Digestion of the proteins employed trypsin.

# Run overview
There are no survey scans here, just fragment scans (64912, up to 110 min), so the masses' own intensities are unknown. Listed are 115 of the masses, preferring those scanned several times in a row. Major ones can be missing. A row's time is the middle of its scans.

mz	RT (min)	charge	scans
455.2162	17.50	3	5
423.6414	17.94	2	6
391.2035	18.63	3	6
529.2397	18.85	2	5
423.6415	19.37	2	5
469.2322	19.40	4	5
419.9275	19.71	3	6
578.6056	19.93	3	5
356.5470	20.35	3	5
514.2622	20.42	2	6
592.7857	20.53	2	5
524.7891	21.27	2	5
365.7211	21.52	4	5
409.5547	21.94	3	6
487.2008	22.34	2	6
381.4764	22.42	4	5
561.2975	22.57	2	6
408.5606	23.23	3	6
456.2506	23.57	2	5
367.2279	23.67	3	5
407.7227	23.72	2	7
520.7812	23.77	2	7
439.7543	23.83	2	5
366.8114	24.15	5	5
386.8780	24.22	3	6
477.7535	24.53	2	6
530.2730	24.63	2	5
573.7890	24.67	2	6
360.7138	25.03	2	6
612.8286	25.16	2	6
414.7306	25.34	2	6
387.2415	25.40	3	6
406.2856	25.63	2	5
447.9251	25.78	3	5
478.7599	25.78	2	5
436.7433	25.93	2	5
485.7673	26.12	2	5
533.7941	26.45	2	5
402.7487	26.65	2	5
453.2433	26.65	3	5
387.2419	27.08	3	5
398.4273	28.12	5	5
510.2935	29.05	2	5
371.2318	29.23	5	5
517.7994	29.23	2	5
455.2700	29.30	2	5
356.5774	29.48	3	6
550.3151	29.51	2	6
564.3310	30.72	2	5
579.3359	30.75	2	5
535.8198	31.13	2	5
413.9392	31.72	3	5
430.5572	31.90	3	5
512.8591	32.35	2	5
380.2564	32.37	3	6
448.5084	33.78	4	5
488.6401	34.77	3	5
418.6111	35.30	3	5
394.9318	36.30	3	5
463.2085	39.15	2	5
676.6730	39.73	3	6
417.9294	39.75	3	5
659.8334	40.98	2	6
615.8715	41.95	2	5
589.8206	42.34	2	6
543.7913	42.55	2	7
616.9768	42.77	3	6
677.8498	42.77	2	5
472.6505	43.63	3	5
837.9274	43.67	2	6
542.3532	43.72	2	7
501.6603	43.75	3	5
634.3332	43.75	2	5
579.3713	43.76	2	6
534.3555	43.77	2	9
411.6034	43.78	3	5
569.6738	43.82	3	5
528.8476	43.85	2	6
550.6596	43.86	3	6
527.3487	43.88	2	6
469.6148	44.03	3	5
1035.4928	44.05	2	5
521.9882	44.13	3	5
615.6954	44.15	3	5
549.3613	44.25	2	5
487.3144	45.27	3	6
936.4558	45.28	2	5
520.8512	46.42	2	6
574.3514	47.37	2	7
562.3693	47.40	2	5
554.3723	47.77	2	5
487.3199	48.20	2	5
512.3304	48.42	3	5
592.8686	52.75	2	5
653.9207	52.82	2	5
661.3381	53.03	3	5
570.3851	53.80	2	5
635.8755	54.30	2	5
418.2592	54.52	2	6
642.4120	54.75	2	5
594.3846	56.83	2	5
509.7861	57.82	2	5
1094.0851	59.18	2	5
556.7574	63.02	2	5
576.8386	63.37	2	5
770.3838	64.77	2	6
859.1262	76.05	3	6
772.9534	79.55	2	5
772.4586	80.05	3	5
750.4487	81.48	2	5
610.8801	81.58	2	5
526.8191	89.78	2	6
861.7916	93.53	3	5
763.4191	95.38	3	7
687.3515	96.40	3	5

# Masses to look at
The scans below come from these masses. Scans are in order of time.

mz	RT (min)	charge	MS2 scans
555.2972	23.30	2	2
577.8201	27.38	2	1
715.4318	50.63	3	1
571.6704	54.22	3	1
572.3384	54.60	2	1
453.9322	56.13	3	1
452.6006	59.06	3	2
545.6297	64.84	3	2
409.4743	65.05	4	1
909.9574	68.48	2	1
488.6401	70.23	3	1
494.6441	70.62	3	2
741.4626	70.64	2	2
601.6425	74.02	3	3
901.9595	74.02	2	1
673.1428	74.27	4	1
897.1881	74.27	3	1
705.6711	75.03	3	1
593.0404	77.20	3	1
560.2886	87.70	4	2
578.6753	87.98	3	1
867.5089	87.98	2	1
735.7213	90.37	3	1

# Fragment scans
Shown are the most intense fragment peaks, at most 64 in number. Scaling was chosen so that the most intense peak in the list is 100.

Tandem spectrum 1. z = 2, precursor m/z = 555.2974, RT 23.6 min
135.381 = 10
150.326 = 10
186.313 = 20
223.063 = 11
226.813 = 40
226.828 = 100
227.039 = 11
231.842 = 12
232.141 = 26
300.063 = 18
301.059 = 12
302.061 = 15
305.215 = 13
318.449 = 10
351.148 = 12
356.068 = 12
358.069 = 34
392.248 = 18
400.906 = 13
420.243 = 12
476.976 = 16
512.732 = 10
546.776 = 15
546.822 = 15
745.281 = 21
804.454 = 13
Peak labels: no assignments
Matches: no confident match

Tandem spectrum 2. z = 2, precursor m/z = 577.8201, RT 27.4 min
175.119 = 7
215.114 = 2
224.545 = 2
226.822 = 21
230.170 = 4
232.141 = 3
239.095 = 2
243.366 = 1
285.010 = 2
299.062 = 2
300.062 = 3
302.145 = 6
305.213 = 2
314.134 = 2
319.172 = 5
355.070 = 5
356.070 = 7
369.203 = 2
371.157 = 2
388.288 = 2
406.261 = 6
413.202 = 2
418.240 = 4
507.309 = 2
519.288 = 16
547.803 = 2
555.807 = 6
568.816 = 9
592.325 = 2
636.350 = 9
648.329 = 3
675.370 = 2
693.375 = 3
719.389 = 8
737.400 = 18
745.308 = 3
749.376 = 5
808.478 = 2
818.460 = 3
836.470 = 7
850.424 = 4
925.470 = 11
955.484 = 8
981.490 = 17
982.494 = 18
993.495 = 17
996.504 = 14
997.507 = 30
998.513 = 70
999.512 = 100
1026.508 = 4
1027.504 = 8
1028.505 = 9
Peak labels: 175.119 -> y1, 215.114 -> y2-NH3, 232.141 -> y2, 302.145 -> y3-NH3, 305.213 -> tag ion, 319.172 -> y3, 406.261 -> b1, 418.240 -> y4, 507.309 -> b2, 519.288 -> y5, 568.816 -> precursor-H2O²⁺, 636.350 -> b3, 648.329 -> y6, 719.389 -> b4-H2O, 737.400 -> b4, 749.376 -> y7, 808.478 -> a5, 818.460 -> b5-H2O, 836.470 -> b5
Matches:
#1 (tmtpro)-TTQ(deam)TVSGR 99%

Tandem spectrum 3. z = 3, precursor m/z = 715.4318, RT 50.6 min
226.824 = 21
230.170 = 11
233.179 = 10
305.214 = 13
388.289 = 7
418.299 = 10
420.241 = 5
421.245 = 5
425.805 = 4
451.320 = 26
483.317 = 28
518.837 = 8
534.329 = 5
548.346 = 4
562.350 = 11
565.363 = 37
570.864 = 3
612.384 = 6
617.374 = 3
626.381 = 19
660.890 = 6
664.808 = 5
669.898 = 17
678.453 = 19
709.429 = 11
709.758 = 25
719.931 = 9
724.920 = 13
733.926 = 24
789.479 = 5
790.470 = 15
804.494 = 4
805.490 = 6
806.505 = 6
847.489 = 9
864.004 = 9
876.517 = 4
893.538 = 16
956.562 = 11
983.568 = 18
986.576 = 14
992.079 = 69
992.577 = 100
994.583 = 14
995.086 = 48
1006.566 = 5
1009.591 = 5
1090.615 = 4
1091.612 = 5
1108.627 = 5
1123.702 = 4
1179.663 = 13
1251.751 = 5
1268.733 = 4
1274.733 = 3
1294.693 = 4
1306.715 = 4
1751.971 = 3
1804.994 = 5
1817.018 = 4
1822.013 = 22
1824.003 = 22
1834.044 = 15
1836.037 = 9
Peak labels: 305.214 -> tag ion, 418.299 -> b1, 425.805 -> b2²⁺, 451.320 -> y1, 483.317 -> b3²⁺, 518.837 -> b4²⁺, 562.350 -> b5²⁺, 565.363 -> y2, 617.374 -> b6-H2O²⁺, 626.381 -> b6²⁺, 660.890 -> b7-H2O²⁺, 669.898 -> b7²⁺, 678.453 -> y3, 709.429 -> precursor-H2O³⁺, 709.758 -> precursor-NH3³⁺, 724.920 -> b8-H2O²⁺, 733.926 -> b8²⁺, 789.479 -> y4-NH3, 790.470 -> b9²⁺, 806.505 -> y4, 847.489 -> b10²⁺, 864.004 -> y10²⁺, 876.517 -> y5-NH3, 893.538 -> y5, 1090.615 -> y7-H2O, 1091.612 -> y7-NH3, 1108.627 -> y7, 1123.702 -> b5, 1179.663 -> y8, 1251.751 -> b6, 1294.693 -> y9
Matches:
#1 (tmtpro)-LK(tmtpro)DASQSQLNK(tmtpro) 99%

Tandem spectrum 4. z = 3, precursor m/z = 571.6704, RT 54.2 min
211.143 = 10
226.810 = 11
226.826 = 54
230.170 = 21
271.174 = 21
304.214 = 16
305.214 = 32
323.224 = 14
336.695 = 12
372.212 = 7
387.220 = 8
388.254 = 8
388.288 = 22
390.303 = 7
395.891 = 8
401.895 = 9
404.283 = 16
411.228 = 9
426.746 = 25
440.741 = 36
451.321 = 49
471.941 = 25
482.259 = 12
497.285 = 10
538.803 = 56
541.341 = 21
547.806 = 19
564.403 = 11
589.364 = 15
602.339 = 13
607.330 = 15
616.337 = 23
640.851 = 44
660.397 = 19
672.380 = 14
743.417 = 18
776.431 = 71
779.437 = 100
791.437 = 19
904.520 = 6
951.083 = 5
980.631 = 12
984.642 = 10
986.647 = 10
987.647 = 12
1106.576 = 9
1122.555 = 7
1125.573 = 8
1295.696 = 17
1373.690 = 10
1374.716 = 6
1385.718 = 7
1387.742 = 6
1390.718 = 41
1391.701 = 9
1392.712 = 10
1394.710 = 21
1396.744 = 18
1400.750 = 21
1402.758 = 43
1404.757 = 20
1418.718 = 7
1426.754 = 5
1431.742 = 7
Peak labels: 304.214 -> y2²⁺, 305.214 -> tag ion, 390.303 -> a1, 451.321 -> y1, 589.364 -> b3, 660.397 -> b4, 791.437 -> b5, 904.520 -> b6, 1106.576 -> b8, 1295.696 -> y9
Matches:
#1 (tmtpro)-LNGAMISDRK(tmtpro) 90%

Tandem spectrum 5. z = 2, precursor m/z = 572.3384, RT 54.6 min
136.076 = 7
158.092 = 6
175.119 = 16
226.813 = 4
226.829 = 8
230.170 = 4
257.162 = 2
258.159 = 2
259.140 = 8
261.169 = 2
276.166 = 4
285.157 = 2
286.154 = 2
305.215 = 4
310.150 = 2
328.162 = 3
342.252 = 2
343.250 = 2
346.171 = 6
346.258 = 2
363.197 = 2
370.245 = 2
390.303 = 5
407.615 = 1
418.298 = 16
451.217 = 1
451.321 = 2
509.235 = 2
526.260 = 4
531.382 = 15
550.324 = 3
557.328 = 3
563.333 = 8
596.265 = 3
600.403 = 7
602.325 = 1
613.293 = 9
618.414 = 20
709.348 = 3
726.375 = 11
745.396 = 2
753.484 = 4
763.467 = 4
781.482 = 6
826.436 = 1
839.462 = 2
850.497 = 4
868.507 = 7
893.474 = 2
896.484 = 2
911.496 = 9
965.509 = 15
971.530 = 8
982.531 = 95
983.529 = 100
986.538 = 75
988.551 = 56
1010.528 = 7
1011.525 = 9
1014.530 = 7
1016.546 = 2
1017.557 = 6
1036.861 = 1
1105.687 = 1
Peak labels: 136.076 -> imm(Y), 158.092 -> y1-NH3, 175.119 -> y1, 258.159 -> y2-H2O, 259.140 -> y2-NH3, 276.166 -> y2, 305.215 -> tag ion, 346.171 -> y3-NH3, 363.197 -> y3, 390.303 -> a1, 418.298 -> b1, 451.217 -> int(ISYS), 509.235 -> y4-NH3, 526.260 -> y4, 531.382 -> b2, 563.333 -> precursor-H2O²⁺, 596.265 -> y5-NH3, 600.403 -> b3-H2O, 613.293 -> y5, 618.414 -> b3, 709.348 -> y6-NH3, 726.375 -> y6, 753.484 -> a4, 763.467 -> b4-H2O, 781.482 -> b4, 850.497 -> b5-H2O, 868.507 -> b5
Matches:
#1 (tmtpro)-LISYSTR 99%

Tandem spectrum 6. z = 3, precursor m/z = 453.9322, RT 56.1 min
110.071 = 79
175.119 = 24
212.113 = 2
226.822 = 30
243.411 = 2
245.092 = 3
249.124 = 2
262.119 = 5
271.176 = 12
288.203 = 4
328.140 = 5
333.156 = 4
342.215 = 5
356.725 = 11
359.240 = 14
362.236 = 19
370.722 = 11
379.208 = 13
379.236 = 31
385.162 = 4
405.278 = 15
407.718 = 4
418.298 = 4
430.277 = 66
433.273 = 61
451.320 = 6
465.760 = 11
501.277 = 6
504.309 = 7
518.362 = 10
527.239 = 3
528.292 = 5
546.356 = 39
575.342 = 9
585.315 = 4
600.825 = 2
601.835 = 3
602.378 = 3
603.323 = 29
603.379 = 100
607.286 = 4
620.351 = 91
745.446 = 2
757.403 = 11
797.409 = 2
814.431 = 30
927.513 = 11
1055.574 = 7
Peak labels: 110.071 -> imm(H), 175.119 -> y1, 262.119 -> int(W(kyn)A), 271.176 -> y2-NH3, 288.203 -> y2, 328.140 -> int(HW(kyn)), 333.156 -> int(W(kyn)AA), 342.215 -> y3-NH3, 359.240 -> y3, 362.236 -> b1, 370.722 -> b5²⁺, 379.208 -> y6²⁺, 385.162 -> int(GHW(kyn)), 405.278 -> a2, 407.718 -> y7²⁺, 430.277 -> y4, 433.273 -> b2, 465.760 -> b6²⁺, 501.277 -> b7²⁺, 518.362 -> a3, 546.356 -> b3, 603.323 -> y5-NH3, 603.379 -> b4, 620.351 -> y5, 757.403 -> y6, 797.409 -> y7-NH3, 814.431 -> y7, 927.513 -> y8
Matches:
#1 (tmtpro)-GALGHW(kyn)AAIR 90%

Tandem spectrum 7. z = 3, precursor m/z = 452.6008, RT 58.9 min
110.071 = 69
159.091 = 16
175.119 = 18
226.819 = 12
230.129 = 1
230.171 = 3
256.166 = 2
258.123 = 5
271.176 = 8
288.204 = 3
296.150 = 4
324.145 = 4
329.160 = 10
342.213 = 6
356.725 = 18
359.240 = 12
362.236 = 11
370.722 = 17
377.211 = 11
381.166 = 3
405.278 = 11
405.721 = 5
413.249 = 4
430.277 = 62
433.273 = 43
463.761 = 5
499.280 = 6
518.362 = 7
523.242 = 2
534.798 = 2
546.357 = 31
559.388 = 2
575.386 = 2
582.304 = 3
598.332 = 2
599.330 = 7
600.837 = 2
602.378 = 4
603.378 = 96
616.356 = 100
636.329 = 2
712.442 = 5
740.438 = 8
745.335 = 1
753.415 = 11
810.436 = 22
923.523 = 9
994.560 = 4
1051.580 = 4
Relative to scan 6, this peptide measures about 3.99 Da lighter. Shared peaks include that scan's b2, b3, b4, b5²⁺, y1, y2, y3 and y4. Shifted by that mass, divided by the ion's charge: scan 6's b6²⁺ to 463.761, b7²⁺ to 499.280, y5 to 616.356, y6 to 753.415, y6²⁺ to 377.211.
Peak labels: 110.071 -> imm(H), 159.091 -> imm(W), 175.119 -> y1, 230.129 -> int(WA-CO), 256.166 -> int(AAI), 258.123 -> int(WA), 271.176 -> y2-NH3, 288.204 -> y2, 296.150 -> int(HW-CO), 324.145 -> int(HW), 329.160 -> int(WAA), 342.213 -> y3-NH3, 359.240 -> y3, 362.236 -> b1, 370.722 -> b5²⁺, 377.211 -> y6²⁺, 381.166 -> int(GHW), 405.278 -> a2, 405.721 -> y7²⁺, 413.249 -> y4-NH3, 430.277 -> y4, 433.273 -> b2, 463.761 -> b6²⁺, 499.280 -> b7²⁺, 518.362 -> a3, 534.798 -> b8²⁺, 546.357 -> b3, 575.386 -> a4, 599.330 -> y5-NH3, 603.378 -> b4, 616.356 -> y5, 712.442 -> a5, 740.438 -> b5, 753.415 -> y6, 810.436 -> y7, 923.523 -> y8, 994.560 -> y9
Matches:
#1 (tmtpro)-GALGHWAAIR 99%

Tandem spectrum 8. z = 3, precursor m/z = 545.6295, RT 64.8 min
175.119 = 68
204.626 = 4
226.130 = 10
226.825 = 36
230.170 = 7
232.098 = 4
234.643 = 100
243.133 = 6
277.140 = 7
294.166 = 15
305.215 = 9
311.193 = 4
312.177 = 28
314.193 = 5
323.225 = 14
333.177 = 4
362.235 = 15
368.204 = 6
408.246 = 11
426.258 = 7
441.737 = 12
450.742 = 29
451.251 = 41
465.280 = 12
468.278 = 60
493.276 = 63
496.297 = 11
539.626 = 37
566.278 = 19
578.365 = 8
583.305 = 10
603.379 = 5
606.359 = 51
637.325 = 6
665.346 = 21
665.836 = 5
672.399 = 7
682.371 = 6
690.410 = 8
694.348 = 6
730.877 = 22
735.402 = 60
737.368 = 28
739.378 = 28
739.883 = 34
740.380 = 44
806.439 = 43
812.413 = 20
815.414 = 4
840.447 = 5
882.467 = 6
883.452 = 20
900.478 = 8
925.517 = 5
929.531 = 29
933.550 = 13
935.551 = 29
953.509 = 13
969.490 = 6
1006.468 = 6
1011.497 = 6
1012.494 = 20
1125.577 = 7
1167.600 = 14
Peak labels: 175.119 -> y1, 226.130 -> y3-NH3²⁺, 234.643 -> y3²⁺, 243.133 -> int(LE), 294.166 -> int(HR), 305.215 -> tag ion, 314.193 -> y2-NH3, 333.177 -> y5-NH3²⁺, 362.235 -> b1, 441.737 -> y7-H2O²⁺, 450.742 -> y7²⁺, 451.251 -> y3-NH3, 465.280 -> a2, 468.278 -> y3, 493.276 -> b2, 539.626 -> precursor-H2O³⁺, 566.278 -> y4-NH3, 578.365 -> a3, 583.305 -> y4, 606.359 -> b3, 637.325 -> y10²⁺, 665.346 -> y5-NH3, 682.371 -> y5, 730.877 -> b10²⁺, 735.402 -> b4, 806.439 -> b5, 812.413 -> y6-NH3, 882.467 -> y7-H2O, 883.452 -> y7-NH3, 900.478 -> y7, 925.517 -> a6, 953.509 -> b6, 1012.494 -> y8-NH3, 1125.577 -> y9-NH3, 1167.600 -> b8
Matches:
#1 (tmtpro)-GMLEAFVDHRR 99%

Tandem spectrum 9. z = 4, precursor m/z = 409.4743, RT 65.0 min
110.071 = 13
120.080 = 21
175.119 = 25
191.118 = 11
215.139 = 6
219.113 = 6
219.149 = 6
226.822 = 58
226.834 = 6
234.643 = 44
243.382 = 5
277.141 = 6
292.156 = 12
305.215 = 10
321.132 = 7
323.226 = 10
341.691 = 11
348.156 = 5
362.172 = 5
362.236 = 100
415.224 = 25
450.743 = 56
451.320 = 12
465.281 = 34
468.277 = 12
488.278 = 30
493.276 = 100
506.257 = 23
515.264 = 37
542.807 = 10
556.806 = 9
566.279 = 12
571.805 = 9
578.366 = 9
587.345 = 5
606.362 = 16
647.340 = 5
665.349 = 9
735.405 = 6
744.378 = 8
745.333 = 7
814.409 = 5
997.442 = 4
The same neutral mass as scan 8, at another charge and at about the same time. Shared peaks include scan 8's b1, b2, b3, b4, y1, y3, y3²⁺ and y7²⁺.
Peak labels: 110.071 -> imm(H), 120.080 -> imm(F), 175.119 -> y1, 191.118 -> int(AF-CO), 219.113 -> int(AF), 234.643 -> y3²⁺, 292.156 -> y4²⁺, 305.215 -> tag ion, 341.691 -> y5²⁺, 348.156 -> int(EAF), 362.172 -> int(FVD), 362.236 -> b1, 415.224 -> y6²⁺, 450.743 -> y7²⁺, 465.281 -> a2, 468.277 -> y3, 493.276 -> b2, 506.257 -> y8-H2O²⁺, 515.264 -> y8²⁺, 566.279 -> y4-NH3, 571.805 -> y9²⁺, 578.366 -> a3, 606.362 -> b3, 665.349 -> y5-NH3, 735.405 -> b4
Matches:
#1 (tmtpro)-GMLEAFVDHRR 99%

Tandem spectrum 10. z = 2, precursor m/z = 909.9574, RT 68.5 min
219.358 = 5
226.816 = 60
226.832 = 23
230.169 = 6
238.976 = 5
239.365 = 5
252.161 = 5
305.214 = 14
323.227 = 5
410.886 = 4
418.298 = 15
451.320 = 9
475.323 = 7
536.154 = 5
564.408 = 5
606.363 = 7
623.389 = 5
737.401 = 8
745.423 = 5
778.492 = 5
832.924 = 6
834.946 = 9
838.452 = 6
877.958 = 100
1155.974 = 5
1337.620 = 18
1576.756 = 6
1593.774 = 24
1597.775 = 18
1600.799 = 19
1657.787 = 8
Peak labels: 305.214 -> tag ion, 418.298 -> b1, 475.323 -> b2, 606.363 -> b3, 737.401 -> b4, 838.452 -> b5, 877.958 -> precursor-CH4SO²⁺, 1337.620 -> y13-CH4SO
Matches:
#1 (tmtpro)-LGMMTTVSGVEM(ox)SR 90%

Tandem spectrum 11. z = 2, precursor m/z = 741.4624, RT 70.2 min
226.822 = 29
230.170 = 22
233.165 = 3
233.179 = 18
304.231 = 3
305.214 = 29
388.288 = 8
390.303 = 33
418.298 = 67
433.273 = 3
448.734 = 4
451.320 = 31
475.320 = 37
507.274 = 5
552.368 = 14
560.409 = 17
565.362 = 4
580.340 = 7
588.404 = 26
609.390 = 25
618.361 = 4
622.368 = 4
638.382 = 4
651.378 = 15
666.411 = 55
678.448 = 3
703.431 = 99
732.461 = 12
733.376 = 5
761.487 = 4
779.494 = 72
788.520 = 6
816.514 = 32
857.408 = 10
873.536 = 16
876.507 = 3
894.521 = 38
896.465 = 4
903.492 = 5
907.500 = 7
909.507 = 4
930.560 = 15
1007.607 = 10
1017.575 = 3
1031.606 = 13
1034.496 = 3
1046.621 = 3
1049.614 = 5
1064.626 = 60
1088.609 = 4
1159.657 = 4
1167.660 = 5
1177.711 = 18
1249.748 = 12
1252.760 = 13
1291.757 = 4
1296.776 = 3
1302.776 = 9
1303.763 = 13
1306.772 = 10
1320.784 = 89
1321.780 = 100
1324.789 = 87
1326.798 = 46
Peak labels: 305.214 -> tag ion, 390.303 -> a1, 418.298 -> b1, 451.320 -> y1, 475.320 -> b2, 552.368 -> y2, 560.409 -> a3, 588.404 -> b3, 609.390 -> y3, 666.411 -> y4, 703.431 -> b4, 732.461 -> precursor-H2O²⁺, 761.487 -> y5-H2O, 779.494 -> y5, 788.520 -> a5, 816.514 -> b5, 873.536 -> b6, 876.507 -> y6-H2O, 894.521 -> y6, 930.560 -> b7, 1007.607 -> y7, 1031.606 -> b8, 1046.621 -> y8-H2O, 1064.626 -> y8
Matches:
#1 (tmtpro)-IGIDLGGTK(tmtpro) 50%
#2 (tmtpro)-IGLDLGGTK(tmtpro) 50%
These differ only by I and L, which have the same mass.

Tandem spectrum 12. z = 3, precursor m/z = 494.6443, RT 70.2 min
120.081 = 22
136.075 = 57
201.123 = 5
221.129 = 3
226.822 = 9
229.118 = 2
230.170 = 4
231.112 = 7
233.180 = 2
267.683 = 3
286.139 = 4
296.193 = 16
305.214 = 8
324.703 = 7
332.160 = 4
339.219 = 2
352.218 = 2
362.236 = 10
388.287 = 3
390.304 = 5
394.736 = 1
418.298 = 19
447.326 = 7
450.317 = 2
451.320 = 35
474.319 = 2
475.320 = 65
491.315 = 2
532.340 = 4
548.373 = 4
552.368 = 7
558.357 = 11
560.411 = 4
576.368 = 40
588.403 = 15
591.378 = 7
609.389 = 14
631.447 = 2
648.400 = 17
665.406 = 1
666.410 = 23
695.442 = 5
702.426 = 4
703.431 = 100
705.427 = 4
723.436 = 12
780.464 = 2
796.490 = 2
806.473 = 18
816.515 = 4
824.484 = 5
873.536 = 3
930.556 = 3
Peak labels: 201.123 -> int(ID-CO), 229.118 -> int(ID), 267.683 -> y2-H2O²⁺, 286.139 -> int(GID), 296.193 -> y3-H2O²⁺, 305.214 -> tag ion, 324.703 -> y4-H2O²⁺, 390.304 -> a1, 418.298 -> b1, 447.326 -> a2, 451.320 -> y1, 475.320 -> b2, 552.368 -> y2, 560.411 -> a3, 588.403 -> b3, 591.378 -> y3-H2O, 609.389 -> y3, 648.400 -> y4-H2O, 666.410 -> y4, 703.431 -> b4, 816.515 -> b5, 873.536 -> b6, 930.556 -> b7
Matches:
#1 (tmtpro)-IGIDLGGTK(tmtpro) 50%
#2 (tmtpro)-IGLDLGGTK(tmtpro) 50%
These differ only by I and L, which have the same mass.

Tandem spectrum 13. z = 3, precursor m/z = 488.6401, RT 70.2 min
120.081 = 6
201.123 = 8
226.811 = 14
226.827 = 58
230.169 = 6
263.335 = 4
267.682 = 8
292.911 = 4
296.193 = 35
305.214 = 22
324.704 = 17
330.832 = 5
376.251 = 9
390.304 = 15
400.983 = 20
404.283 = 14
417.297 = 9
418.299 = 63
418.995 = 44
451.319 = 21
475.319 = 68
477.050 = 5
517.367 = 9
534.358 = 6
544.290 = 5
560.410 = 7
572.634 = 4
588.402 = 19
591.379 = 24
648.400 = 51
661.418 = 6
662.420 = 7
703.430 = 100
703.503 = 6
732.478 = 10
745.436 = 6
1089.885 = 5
Peak labels: 267.682 -> y2²⁺, 296.193 -> y3²⁺, 305.214 -> tag ion, 324.704 -> y4²⁺, 390.304 -> a1, 418.299 -> b1, 451.319 -> y1, 475.319 -> b2, 534.358 -> y2, 560.410 -> a3, 588.402 -> b3, 591.379 -> y3, 648.400 -> y4, 703.430 -> b4
Matches:
#1 (tmtpro)-IGIDLGGT(-h2o)K(tmtpro) 85%
#2 something unlisted 15%

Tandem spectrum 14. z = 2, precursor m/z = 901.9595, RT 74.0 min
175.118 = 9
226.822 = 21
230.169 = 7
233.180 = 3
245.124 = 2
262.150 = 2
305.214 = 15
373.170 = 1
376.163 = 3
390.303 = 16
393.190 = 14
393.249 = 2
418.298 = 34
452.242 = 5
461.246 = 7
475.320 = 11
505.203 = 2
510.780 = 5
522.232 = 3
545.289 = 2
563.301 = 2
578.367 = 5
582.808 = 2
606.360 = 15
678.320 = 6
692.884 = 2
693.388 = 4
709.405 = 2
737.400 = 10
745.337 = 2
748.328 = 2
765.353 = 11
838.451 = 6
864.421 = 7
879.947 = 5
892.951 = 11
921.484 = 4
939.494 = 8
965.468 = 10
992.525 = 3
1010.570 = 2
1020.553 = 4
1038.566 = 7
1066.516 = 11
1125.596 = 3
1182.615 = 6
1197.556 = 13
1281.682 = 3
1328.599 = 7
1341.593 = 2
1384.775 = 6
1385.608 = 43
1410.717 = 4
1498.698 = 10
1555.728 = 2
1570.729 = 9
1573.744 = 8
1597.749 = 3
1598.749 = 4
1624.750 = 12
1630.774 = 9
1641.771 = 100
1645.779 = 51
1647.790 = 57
Compared with scan 10, this peptide measures about 16.00 Da lighter. Recurring here: that scan's b1, b2, b3, b4 and b5.
Peak labels: 175.118 -> y1, 245.124 -> y2-NH3, 262.150 -> y2, 305.214 -> tag ion, 373.170 -> int(SGVE), 376.163 -> y3-NH3, 390.303 -> a1, 393.190 -> y3, 418.298 -> b1, 475.320 -> b2, 505.203 -> y4-NH3, 522.232 -> y4, 578.367 -> a3, 606.360 -> b3, 678.320 -> y6, 709.405 -> a4, 737.400 -> b4, 748.328 -> y7-NH3, 765.353 -> y7, 838.451 -> b5, 864.421 -> y8, 892.951 -> precursor-H2O²⁺, 921.484 -> b6-H2O, 939.494 -> b6, 965.468 -> y9, 1010.570 -> a7, 1020.553 -> b7-H2O, 1038.566 -> b7, 1066.516 -> y10, 1125.596 -> b8, 1182.615 -> b9, 1197.556 -> y11, 1281.682 -> b10, 1328.599 -> y12, 1385.608 -> y13, 1410.717 -> b11
Matches:
#1 (tmtpro)-LGMMTTVSGVEMSR 99%

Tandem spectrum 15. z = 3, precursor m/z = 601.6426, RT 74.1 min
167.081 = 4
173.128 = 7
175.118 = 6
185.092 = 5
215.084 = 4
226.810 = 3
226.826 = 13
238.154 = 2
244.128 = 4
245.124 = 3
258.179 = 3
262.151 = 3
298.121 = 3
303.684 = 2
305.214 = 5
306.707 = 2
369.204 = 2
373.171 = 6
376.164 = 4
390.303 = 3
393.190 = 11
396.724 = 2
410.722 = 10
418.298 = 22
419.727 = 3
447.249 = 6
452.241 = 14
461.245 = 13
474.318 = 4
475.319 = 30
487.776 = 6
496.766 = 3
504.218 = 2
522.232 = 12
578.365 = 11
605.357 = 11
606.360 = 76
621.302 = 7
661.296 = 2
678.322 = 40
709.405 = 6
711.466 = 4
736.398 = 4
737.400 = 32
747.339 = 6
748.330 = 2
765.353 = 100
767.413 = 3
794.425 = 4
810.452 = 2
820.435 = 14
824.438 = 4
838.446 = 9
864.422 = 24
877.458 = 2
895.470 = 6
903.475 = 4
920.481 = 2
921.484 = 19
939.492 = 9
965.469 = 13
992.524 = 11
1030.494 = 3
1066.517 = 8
Same neutral mass as scan 14, at another charge and at about the same time. Shared peaks include scan 14's y2, y3, y4, y6, y7, y8, y9 and y10.
Peak labels: 175.118 -> y1, 244.128 -> int(VSG), 245.124 -> y2-NH3, 262.151 -> y2, 305.214 -> tag ion, 373.171 -> int(SGVE), 376.164 -> y3-NH3, 390.303 -> a1, 393.190 -> y3, 418.298 -> b1, 475.319 -> b2, 504.218 -> y4-H2O, 522.232 -> y4, 578.365 -> a3, 606.360 -> b3, 621.302 -> y5, 661.296 -> y6-NH3, 678.322 -> y6, 709.405 -> a4, 737.400 -> b4, 747.339 -> y7-H2O, 748.330 -> y7-NH3, 765.353 -> y7, 810.452 -> a5, 820.435 -> b5-H2O, 838.446 -> b5, 864.422 -> y8, 921.484 -> b6-H2O, 939.492 -> b6, 965.469 -> y9, 1066.517 -> y10
Matches:
#1 (tmtpro)-LGMMTTVSGVEMSR 99%
Probably co-isolated: (tmtpro)-LPPVVPAGPNNPLGR (3+), giving 711.466 -> b4, 767.413 -> y7, 824.438 -> y8, 895.470 -> y9, 992.524 -> y10

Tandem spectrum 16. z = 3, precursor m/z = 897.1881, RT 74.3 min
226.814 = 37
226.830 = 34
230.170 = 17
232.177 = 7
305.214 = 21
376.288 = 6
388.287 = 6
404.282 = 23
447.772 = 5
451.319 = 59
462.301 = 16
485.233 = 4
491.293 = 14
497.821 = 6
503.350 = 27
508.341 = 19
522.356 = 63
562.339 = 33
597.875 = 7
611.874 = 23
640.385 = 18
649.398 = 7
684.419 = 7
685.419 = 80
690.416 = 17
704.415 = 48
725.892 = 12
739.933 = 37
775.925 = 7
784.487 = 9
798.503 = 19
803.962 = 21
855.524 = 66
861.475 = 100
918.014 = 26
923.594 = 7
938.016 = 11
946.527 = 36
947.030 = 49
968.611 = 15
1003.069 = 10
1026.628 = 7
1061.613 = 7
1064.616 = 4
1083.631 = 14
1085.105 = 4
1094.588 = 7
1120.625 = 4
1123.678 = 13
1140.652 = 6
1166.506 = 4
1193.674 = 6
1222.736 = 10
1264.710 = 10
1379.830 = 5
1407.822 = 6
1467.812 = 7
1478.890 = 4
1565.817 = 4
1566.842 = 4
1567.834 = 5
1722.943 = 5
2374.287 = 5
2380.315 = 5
Peak labels: 305.214 -> tag ion, 451.319 -> y1, 462.301 -> b2²⁺, 491.293 -> b1, 497.821 -> b3²⁺, 522.356 -> y2, 562.339 -> b4²⁺, 611.874 -> b5²⁺, 640.385 -> b6²⁺, 685.419 -> y3, 704.415 -> b7²⁺, 725.892 -> y11-NH3²⁺, 739.933 -> b8²⁺, 798.503 -> y4, 803.962 -> b9²⁺, 855.524 -> y5, 861.475 -> b10²⁺, 918.014 -> b11²⁺, 923.594 -> b2, 938.016 -> b12-NH3²⁺, 946.527 -> b12²⁺, 947.030 -> b12²⁺ isotope, 968.611 -> y6, 1003.069 -> b13²⁺, 1083.631 -> y7, 1123.678 -> b4, 1193.674 -> y8-H2O, 1222.736 -> b5, 1264.710 -> y9-H2O, 1379.830 -> a7, 1407.822 -> b7, 1467.812 -> y11
Matches:
#1 (tmtpro)-WK(tmtpro)AEVGQAQDLGIYAK(tmtpro) 99%

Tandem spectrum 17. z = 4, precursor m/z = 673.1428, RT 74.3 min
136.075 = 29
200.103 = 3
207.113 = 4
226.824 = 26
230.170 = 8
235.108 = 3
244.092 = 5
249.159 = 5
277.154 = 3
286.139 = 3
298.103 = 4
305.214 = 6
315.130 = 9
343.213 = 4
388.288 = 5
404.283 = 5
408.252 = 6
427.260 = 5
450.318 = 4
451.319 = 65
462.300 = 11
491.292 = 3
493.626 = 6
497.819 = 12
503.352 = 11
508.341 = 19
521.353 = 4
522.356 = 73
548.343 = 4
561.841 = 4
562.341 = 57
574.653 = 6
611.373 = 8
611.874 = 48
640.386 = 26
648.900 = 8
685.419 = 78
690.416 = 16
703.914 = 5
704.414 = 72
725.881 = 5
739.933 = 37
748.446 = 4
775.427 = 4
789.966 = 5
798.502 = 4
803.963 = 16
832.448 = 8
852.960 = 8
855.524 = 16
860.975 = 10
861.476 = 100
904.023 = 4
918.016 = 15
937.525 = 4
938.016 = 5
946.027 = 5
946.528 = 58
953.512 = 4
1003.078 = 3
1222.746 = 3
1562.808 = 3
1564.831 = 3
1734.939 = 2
The same neutral mass as scan 16, in a different charge state and at about the same time. The peaks in common include scan 16's b11²⁺, b12²⁺, b13²⁺, y1, y2, y3, y4 and y5.
Peak labels: 136.075 -> imm(Y), 200.103 -> int(QA), 207.113 -> int(YA-CO), 235.108 -> int(YA), 244.092 -> int(QD), 249.159 -> int(IY-CO), 277.154 -> int(IY), 286.139 -> int(EVG), 305.214 -> tag ion, 315.130 -> int(AQD), 343.213 -> y3²⁺, 451.319 -> y1, 462.300 -> b2²⁺, 491.292 -> b1, 497.819 -> b3²⁺, 522.356 -> y2, 562.341 -> b4²⁺, 611.874 -> b5²⁺, 640.386 -> b6²⁺, 685.419 -> y3, 704.414 -> b7²⁺, 739.933 -> b8²⁺, 775.427 -> y12-NH3²⁺, 798.502 -> y4, 803.963 -> b9²⁺, 852.960 -> b10-NH3²⁺, 855.524 -> y5, 861.476 -> b10²⁺, 918.016 -> b11²⁺, 937.525 -> b12-H2O²⁺, 938.016 -> b12-NH3²⁺, 946.528 -> b12²⁺, 1003.078 -> b13²⁺, 1222.746 -> b5
Matches:
#1 (tmtpro)-WK(tmtpro)AEVGQAQDLGIYAK(tmtpro) 99%

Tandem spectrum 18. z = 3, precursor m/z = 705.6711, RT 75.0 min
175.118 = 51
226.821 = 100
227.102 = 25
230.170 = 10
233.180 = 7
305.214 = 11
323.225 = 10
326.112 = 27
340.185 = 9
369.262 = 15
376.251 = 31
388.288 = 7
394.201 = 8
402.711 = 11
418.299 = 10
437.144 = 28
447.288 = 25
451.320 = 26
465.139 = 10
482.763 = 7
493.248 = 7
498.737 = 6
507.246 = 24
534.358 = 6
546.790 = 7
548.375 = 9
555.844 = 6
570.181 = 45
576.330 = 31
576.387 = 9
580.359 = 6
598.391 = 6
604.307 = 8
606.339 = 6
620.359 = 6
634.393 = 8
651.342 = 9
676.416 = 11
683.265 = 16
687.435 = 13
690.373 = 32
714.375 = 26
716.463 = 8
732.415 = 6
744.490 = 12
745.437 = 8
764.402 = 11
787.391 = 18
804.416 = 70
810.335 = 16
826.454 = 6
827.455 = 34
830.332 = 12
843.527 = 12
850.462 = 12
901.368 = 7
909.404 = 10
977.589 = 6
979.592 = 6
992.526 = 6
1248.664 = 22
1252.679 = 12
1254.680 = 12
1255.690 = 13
Peak labels: 175.118 -> y1, 305.214 -> tag ion, 326.112 -> y2, 340.185 -> int(PEL), 376.251 -> b1, 437.144 -> y3-H2O, 447.288 -> b2, 570.181 -> y4, 576.330 -> b3, 683.265 -> y5, 690.373 -> b4, 787.391 -> b5-NH3, 804.416 -> b5, 830.332 -> y6, 901.368 -> y7
Matches:
#1 (tmtpro)-AAENNPELAAFIDEC(triox)R 90%

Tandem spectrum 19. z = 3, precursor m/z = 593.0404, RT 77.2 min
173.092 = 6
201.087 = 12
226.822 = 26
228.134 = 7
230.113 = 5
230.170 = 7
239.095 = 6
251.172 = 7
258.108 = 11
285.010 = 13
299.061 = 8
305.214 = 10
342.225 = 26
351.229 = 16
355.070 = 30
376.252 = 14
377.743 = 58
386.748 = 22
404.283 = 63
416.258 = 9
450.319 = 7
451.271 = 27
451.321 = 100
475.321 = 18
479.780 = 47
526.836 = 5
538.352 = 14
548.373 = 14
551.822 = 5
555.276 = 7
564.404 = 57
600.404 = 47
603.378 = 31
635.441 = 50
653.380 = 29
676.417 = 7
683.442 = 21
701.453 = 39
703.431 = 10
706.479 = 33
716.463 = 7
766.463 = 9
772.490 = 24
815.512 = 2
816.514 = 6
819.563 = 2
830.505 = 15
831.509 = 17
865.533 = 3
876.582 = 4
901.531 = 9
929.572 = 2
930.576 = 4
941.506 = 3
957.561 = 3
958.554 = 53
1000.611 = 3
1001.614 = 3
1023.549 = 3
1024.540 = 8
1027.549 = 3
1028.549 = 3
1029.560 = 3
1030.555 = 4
Peak labels: 173.092 -> int(TA), 201.087 -> int(AE), 258.108 -> int(AEG), 305.214 -> tag ion, 404.283 -> b1, 451.321 -> y1, 555.276 -> int(PVTAEG), 564.404 -> y2, 600.404 -> b3, 635.441 -> y3, 683.442 -> b4-H2O, 701.453 -> b4, 706.479 -> y4, 772.490 -> b5, 819.563 -> y5, 876.582 -> y6, 901.531 -> b6, 958.554 -> b7
Matches:
#1 (tmtpro)-VPVTAEGLAAIK(tmtpro) 99%

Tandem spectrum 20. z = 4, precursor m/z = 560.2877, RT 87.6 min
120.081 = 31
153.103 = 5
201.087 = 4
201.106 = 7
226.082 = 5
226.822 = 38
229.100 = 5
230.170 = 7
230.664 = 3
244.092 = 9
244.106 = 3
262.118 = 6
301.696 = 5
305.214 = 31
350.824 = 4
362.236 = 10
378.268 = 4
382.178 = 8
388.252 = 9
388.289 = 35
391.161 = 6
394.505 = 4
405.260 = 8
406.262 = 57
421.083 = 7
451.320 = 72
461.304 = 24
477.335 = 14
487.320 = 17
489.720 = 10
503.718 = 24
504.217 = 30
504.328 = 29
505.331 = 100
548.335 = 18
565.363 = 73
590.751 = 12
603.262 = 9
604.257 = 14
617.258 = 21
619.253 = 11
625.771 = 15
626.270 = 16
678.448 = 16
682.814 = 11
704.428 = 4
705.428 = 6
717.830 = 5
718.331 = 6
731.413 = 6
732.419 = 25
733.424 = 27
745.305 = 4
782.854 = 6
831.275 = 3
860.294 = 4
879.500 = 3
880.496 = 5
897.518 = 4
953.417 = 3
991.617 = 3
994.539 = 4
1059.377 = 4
Peak labels: no assignments
Matches: no reliable match

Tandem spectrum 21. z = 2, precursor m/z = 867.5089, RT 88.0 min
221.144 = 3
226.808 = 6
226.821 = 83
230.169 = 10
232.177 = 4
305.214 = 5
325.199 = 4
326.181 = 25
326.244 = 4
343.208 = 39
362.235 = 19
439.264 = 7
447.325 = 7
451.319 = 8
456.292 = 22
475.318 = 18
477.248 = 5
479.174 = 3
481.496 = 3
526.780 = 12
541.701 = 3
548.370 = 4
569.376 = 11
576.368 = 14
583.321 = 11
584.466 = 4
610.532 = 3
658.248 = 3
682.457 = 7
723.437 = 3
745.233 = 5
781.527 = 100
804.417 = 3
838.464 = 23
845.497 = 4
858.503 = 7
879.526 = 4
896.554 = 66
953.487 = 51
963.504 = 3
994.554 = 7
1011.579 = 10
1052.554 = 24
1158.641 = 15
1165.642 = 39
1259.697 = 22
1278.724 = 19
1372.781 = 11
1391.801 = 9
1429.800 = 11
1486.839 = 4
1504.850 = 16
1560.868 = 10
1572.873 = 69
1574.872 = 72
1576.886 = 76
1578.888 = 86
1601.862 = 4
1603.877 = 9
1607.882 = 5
Peak labels: 305.214 -> tag ion, 325.199 -> y3-H2O, 326.181 -> y3-NH3, 326.244 -> int(VLI), 343.208 -> y3, 362.235 -> b1, 439.264 -> y4-NH3, 447.325 -> a2, 456.292 -> y4, 475.318 -> b2, 479.174 -> int(TFDD), 548.370 -> a3, 569.376 -> y5, 576.368 -> b3, 682.457 -> y6, 723.437 -> b4, 781.527 -> y7, 838.464 -> b5, 858.503 -> precursor-H2O²⁺, 879.526 -> y8-NH3, 896.554 -> y8, 953.487 -> b6, 994.554 -> y9-NH3, 1011.579 -> y9, 1052.554 -> b7, 1158.641 -> y10, 1165.642 -> b8, 1259.697 -> y11, 1278.724 -> b9, 1372.781 -> y12, 1391.801 -> b10
Matches:
#1 (tmtpro)-GLTFDDVLIIPAR 99%

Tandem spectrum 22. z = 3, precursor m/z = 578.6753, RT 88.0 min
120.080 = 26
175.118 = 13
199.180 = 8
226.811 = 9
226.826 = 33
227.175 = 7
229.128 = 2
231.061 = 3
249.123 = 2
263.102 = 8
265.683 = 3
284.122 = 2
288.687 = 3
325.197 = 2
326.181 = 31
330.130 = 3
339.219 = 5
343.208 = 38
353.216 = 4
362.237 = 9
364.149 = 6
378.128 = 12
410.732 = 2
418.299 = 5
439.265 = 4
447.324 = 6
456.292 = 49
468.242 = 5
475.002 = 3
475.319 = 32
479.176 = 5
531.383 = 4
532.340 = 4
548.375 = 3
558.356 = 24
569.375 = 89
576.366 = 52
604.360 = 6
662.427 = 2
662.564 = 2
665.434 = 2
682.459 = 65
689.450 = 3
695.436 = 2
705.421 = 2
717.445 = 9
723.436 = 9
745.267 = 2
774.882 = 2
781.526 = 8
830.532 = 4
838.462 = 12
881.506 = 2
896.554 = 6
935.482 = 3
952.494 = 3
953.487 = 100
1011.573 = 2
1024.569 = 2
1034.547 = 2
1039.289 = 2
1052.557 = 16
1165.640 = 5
The same neutral mass as scan 21, in a different charge state and at about the same time. The peaks in common include scan 21's b8, y3, y4, y5, y6, y7, y8 and y9.
Peak labels: 120.080 -> imm(F), 175.118 -> y1, 199.180 -> int(LI-CO), 227.175 -> int(LI), 229.128 -> y2-NH3, 231.061 -> int(DD), 249.123 -> int(TF), 263.102 -> int(FD), 325.197 -> y3-H2O, 326.181 -> y3-NH3, 330.130 -> int(DDV), 343.208 -> y3, 362.237 -> b1, 364.149 -> int(TFD), 378.128 -> int(FDD), 439.265 -> y4-NH3, 447.324 -> a2, 456.292 -> y4, 475.319 -> b2, 479.176 -> int(TFDD), 548.375 -> a3, 558.356 -> b3-H2O, 569.375 -> y5, 576.366 -> b3, 665.434 -> y6-NH3, 682.459 -> y6, 695.436 -> a4, 705.421 -> b4-H2O, 723.436 -> b4, 781.526 -> y7, 838.462 -> b5, 896.554 -> y8, 935.482 -> b6-H2O, 953.487 -> b6, 1011.573 -> y9, 1034.547 -> b7-H2O, 1052.557 -> b7, 1165.640 -> b8
Matches:
#1 (tmtpro)-GLTFDDVLIIPAR 99%

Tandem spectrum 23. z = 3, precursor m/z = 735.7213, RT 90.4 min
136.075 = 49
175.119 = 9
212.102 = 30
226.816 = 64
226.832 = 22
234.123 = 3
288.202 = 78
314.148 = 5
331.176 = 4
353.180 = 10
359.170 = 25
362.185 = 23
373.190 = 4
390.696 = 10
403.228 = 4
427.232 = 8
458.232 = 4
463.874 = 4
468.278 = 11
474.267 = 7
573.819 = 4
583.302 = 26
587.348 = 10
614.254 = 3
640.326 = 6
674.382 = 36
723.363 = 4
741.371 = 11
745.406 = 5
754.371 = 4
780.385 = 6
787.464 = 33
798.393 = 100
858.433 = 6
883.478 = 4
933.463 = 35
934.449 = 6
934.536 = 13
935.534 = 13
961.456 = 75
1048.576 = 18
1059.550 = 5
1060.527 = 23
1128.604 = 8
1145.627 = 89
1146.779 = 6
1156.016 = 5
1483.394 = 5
Peak labels: 136.075 -> imm(Y), 175.119 -> y1, 212.102 -> int(PN), 288.202 -> y2, 359.170 -> int(PNF), 403.228 -> y3, 468.278 -> b1, 474.267 -> y4, 583.302 -> b2, 587.348 -> y5, 640.326 -> b3, 674.382 -> y6, 723.363 -> b4-H2O, 741.371 -> b4, 780.385 -> b5-H2O, 787.464 -> y7, 798.393 -> b5, 933.463 -> a6, 934.536 -> y8, 935.534 -> y8 isotope, 961.456 -> b6, 1048.576 -> y9, 1060.527 -> b7, 1128.604 -> y10-NH3, 1145.627 -> y10
Matches:
#1 (tmtpro)-YDGTGYVPNFLSLADIR 99%

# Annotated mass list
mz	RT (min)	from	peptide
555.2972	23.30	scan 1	unknown
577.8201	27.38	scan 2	(tmtpro)-TTQ(deam)TVSGR
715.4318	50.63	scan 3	(tmtpro)-LK(tmtpro)DASQSQLNK(tmtpro)
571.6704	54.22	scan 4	(tmtpro)-LNGAMISDRK(tmtpro)
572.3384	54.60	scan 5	(tmtpro)-LISYSTR
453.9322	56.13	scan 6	(tmtpro)-GALGHW(kyn)AAIR
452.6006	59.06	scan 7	(tmtpro)-GALGHWAAIR
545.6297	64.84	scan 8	(tmtpro)-GMLEAFVDHRR
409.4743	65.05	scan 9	(tmtpro)-GMLEAFVDHRR
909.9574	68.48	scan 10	(tmtpro)-LGMMTTVSGVEM(ox)SR
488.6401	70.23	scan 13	(tmtpro)-IGIDLGGT(-h2o)K(tmtpro)
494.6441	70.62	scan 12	(tmtpro)-IGIDLGGTK(tmtpro) (I or L uncertain)
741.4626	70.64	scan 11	(tmtpro)-IGIDLGGTK(tmtpro) (I or L uncertain)
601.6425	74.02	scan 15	(tmtpro)-LGMMTTVSGVEMSR
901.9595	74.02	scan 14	(tmtpro)-LGMMTTVSGVEMSR
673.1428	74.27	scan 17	(tmtpro)-WK(tmtpro)AEVGQAQDLGIYAK(tmtpro)
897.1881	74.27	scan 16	(tmtpro)-WK(tmtpro)AEVGQAQDLGIYAK(tmtpro)
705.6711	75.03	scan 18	(tmtpro)-AAENNPELAAFIDEC(triox)R
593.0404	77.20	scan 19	(tmtpro)-VPVTAEGLAAIK(tmtpro)
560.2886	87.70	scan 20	unknown
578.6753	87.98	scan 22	(tmtpro)-GLTFDDVLIIPAR
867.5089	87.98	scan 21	(tmtpro)-GLTFDDVLIIPAR
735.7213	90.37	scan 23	(tmtpro)-YDGTGYVPNFLSLADIR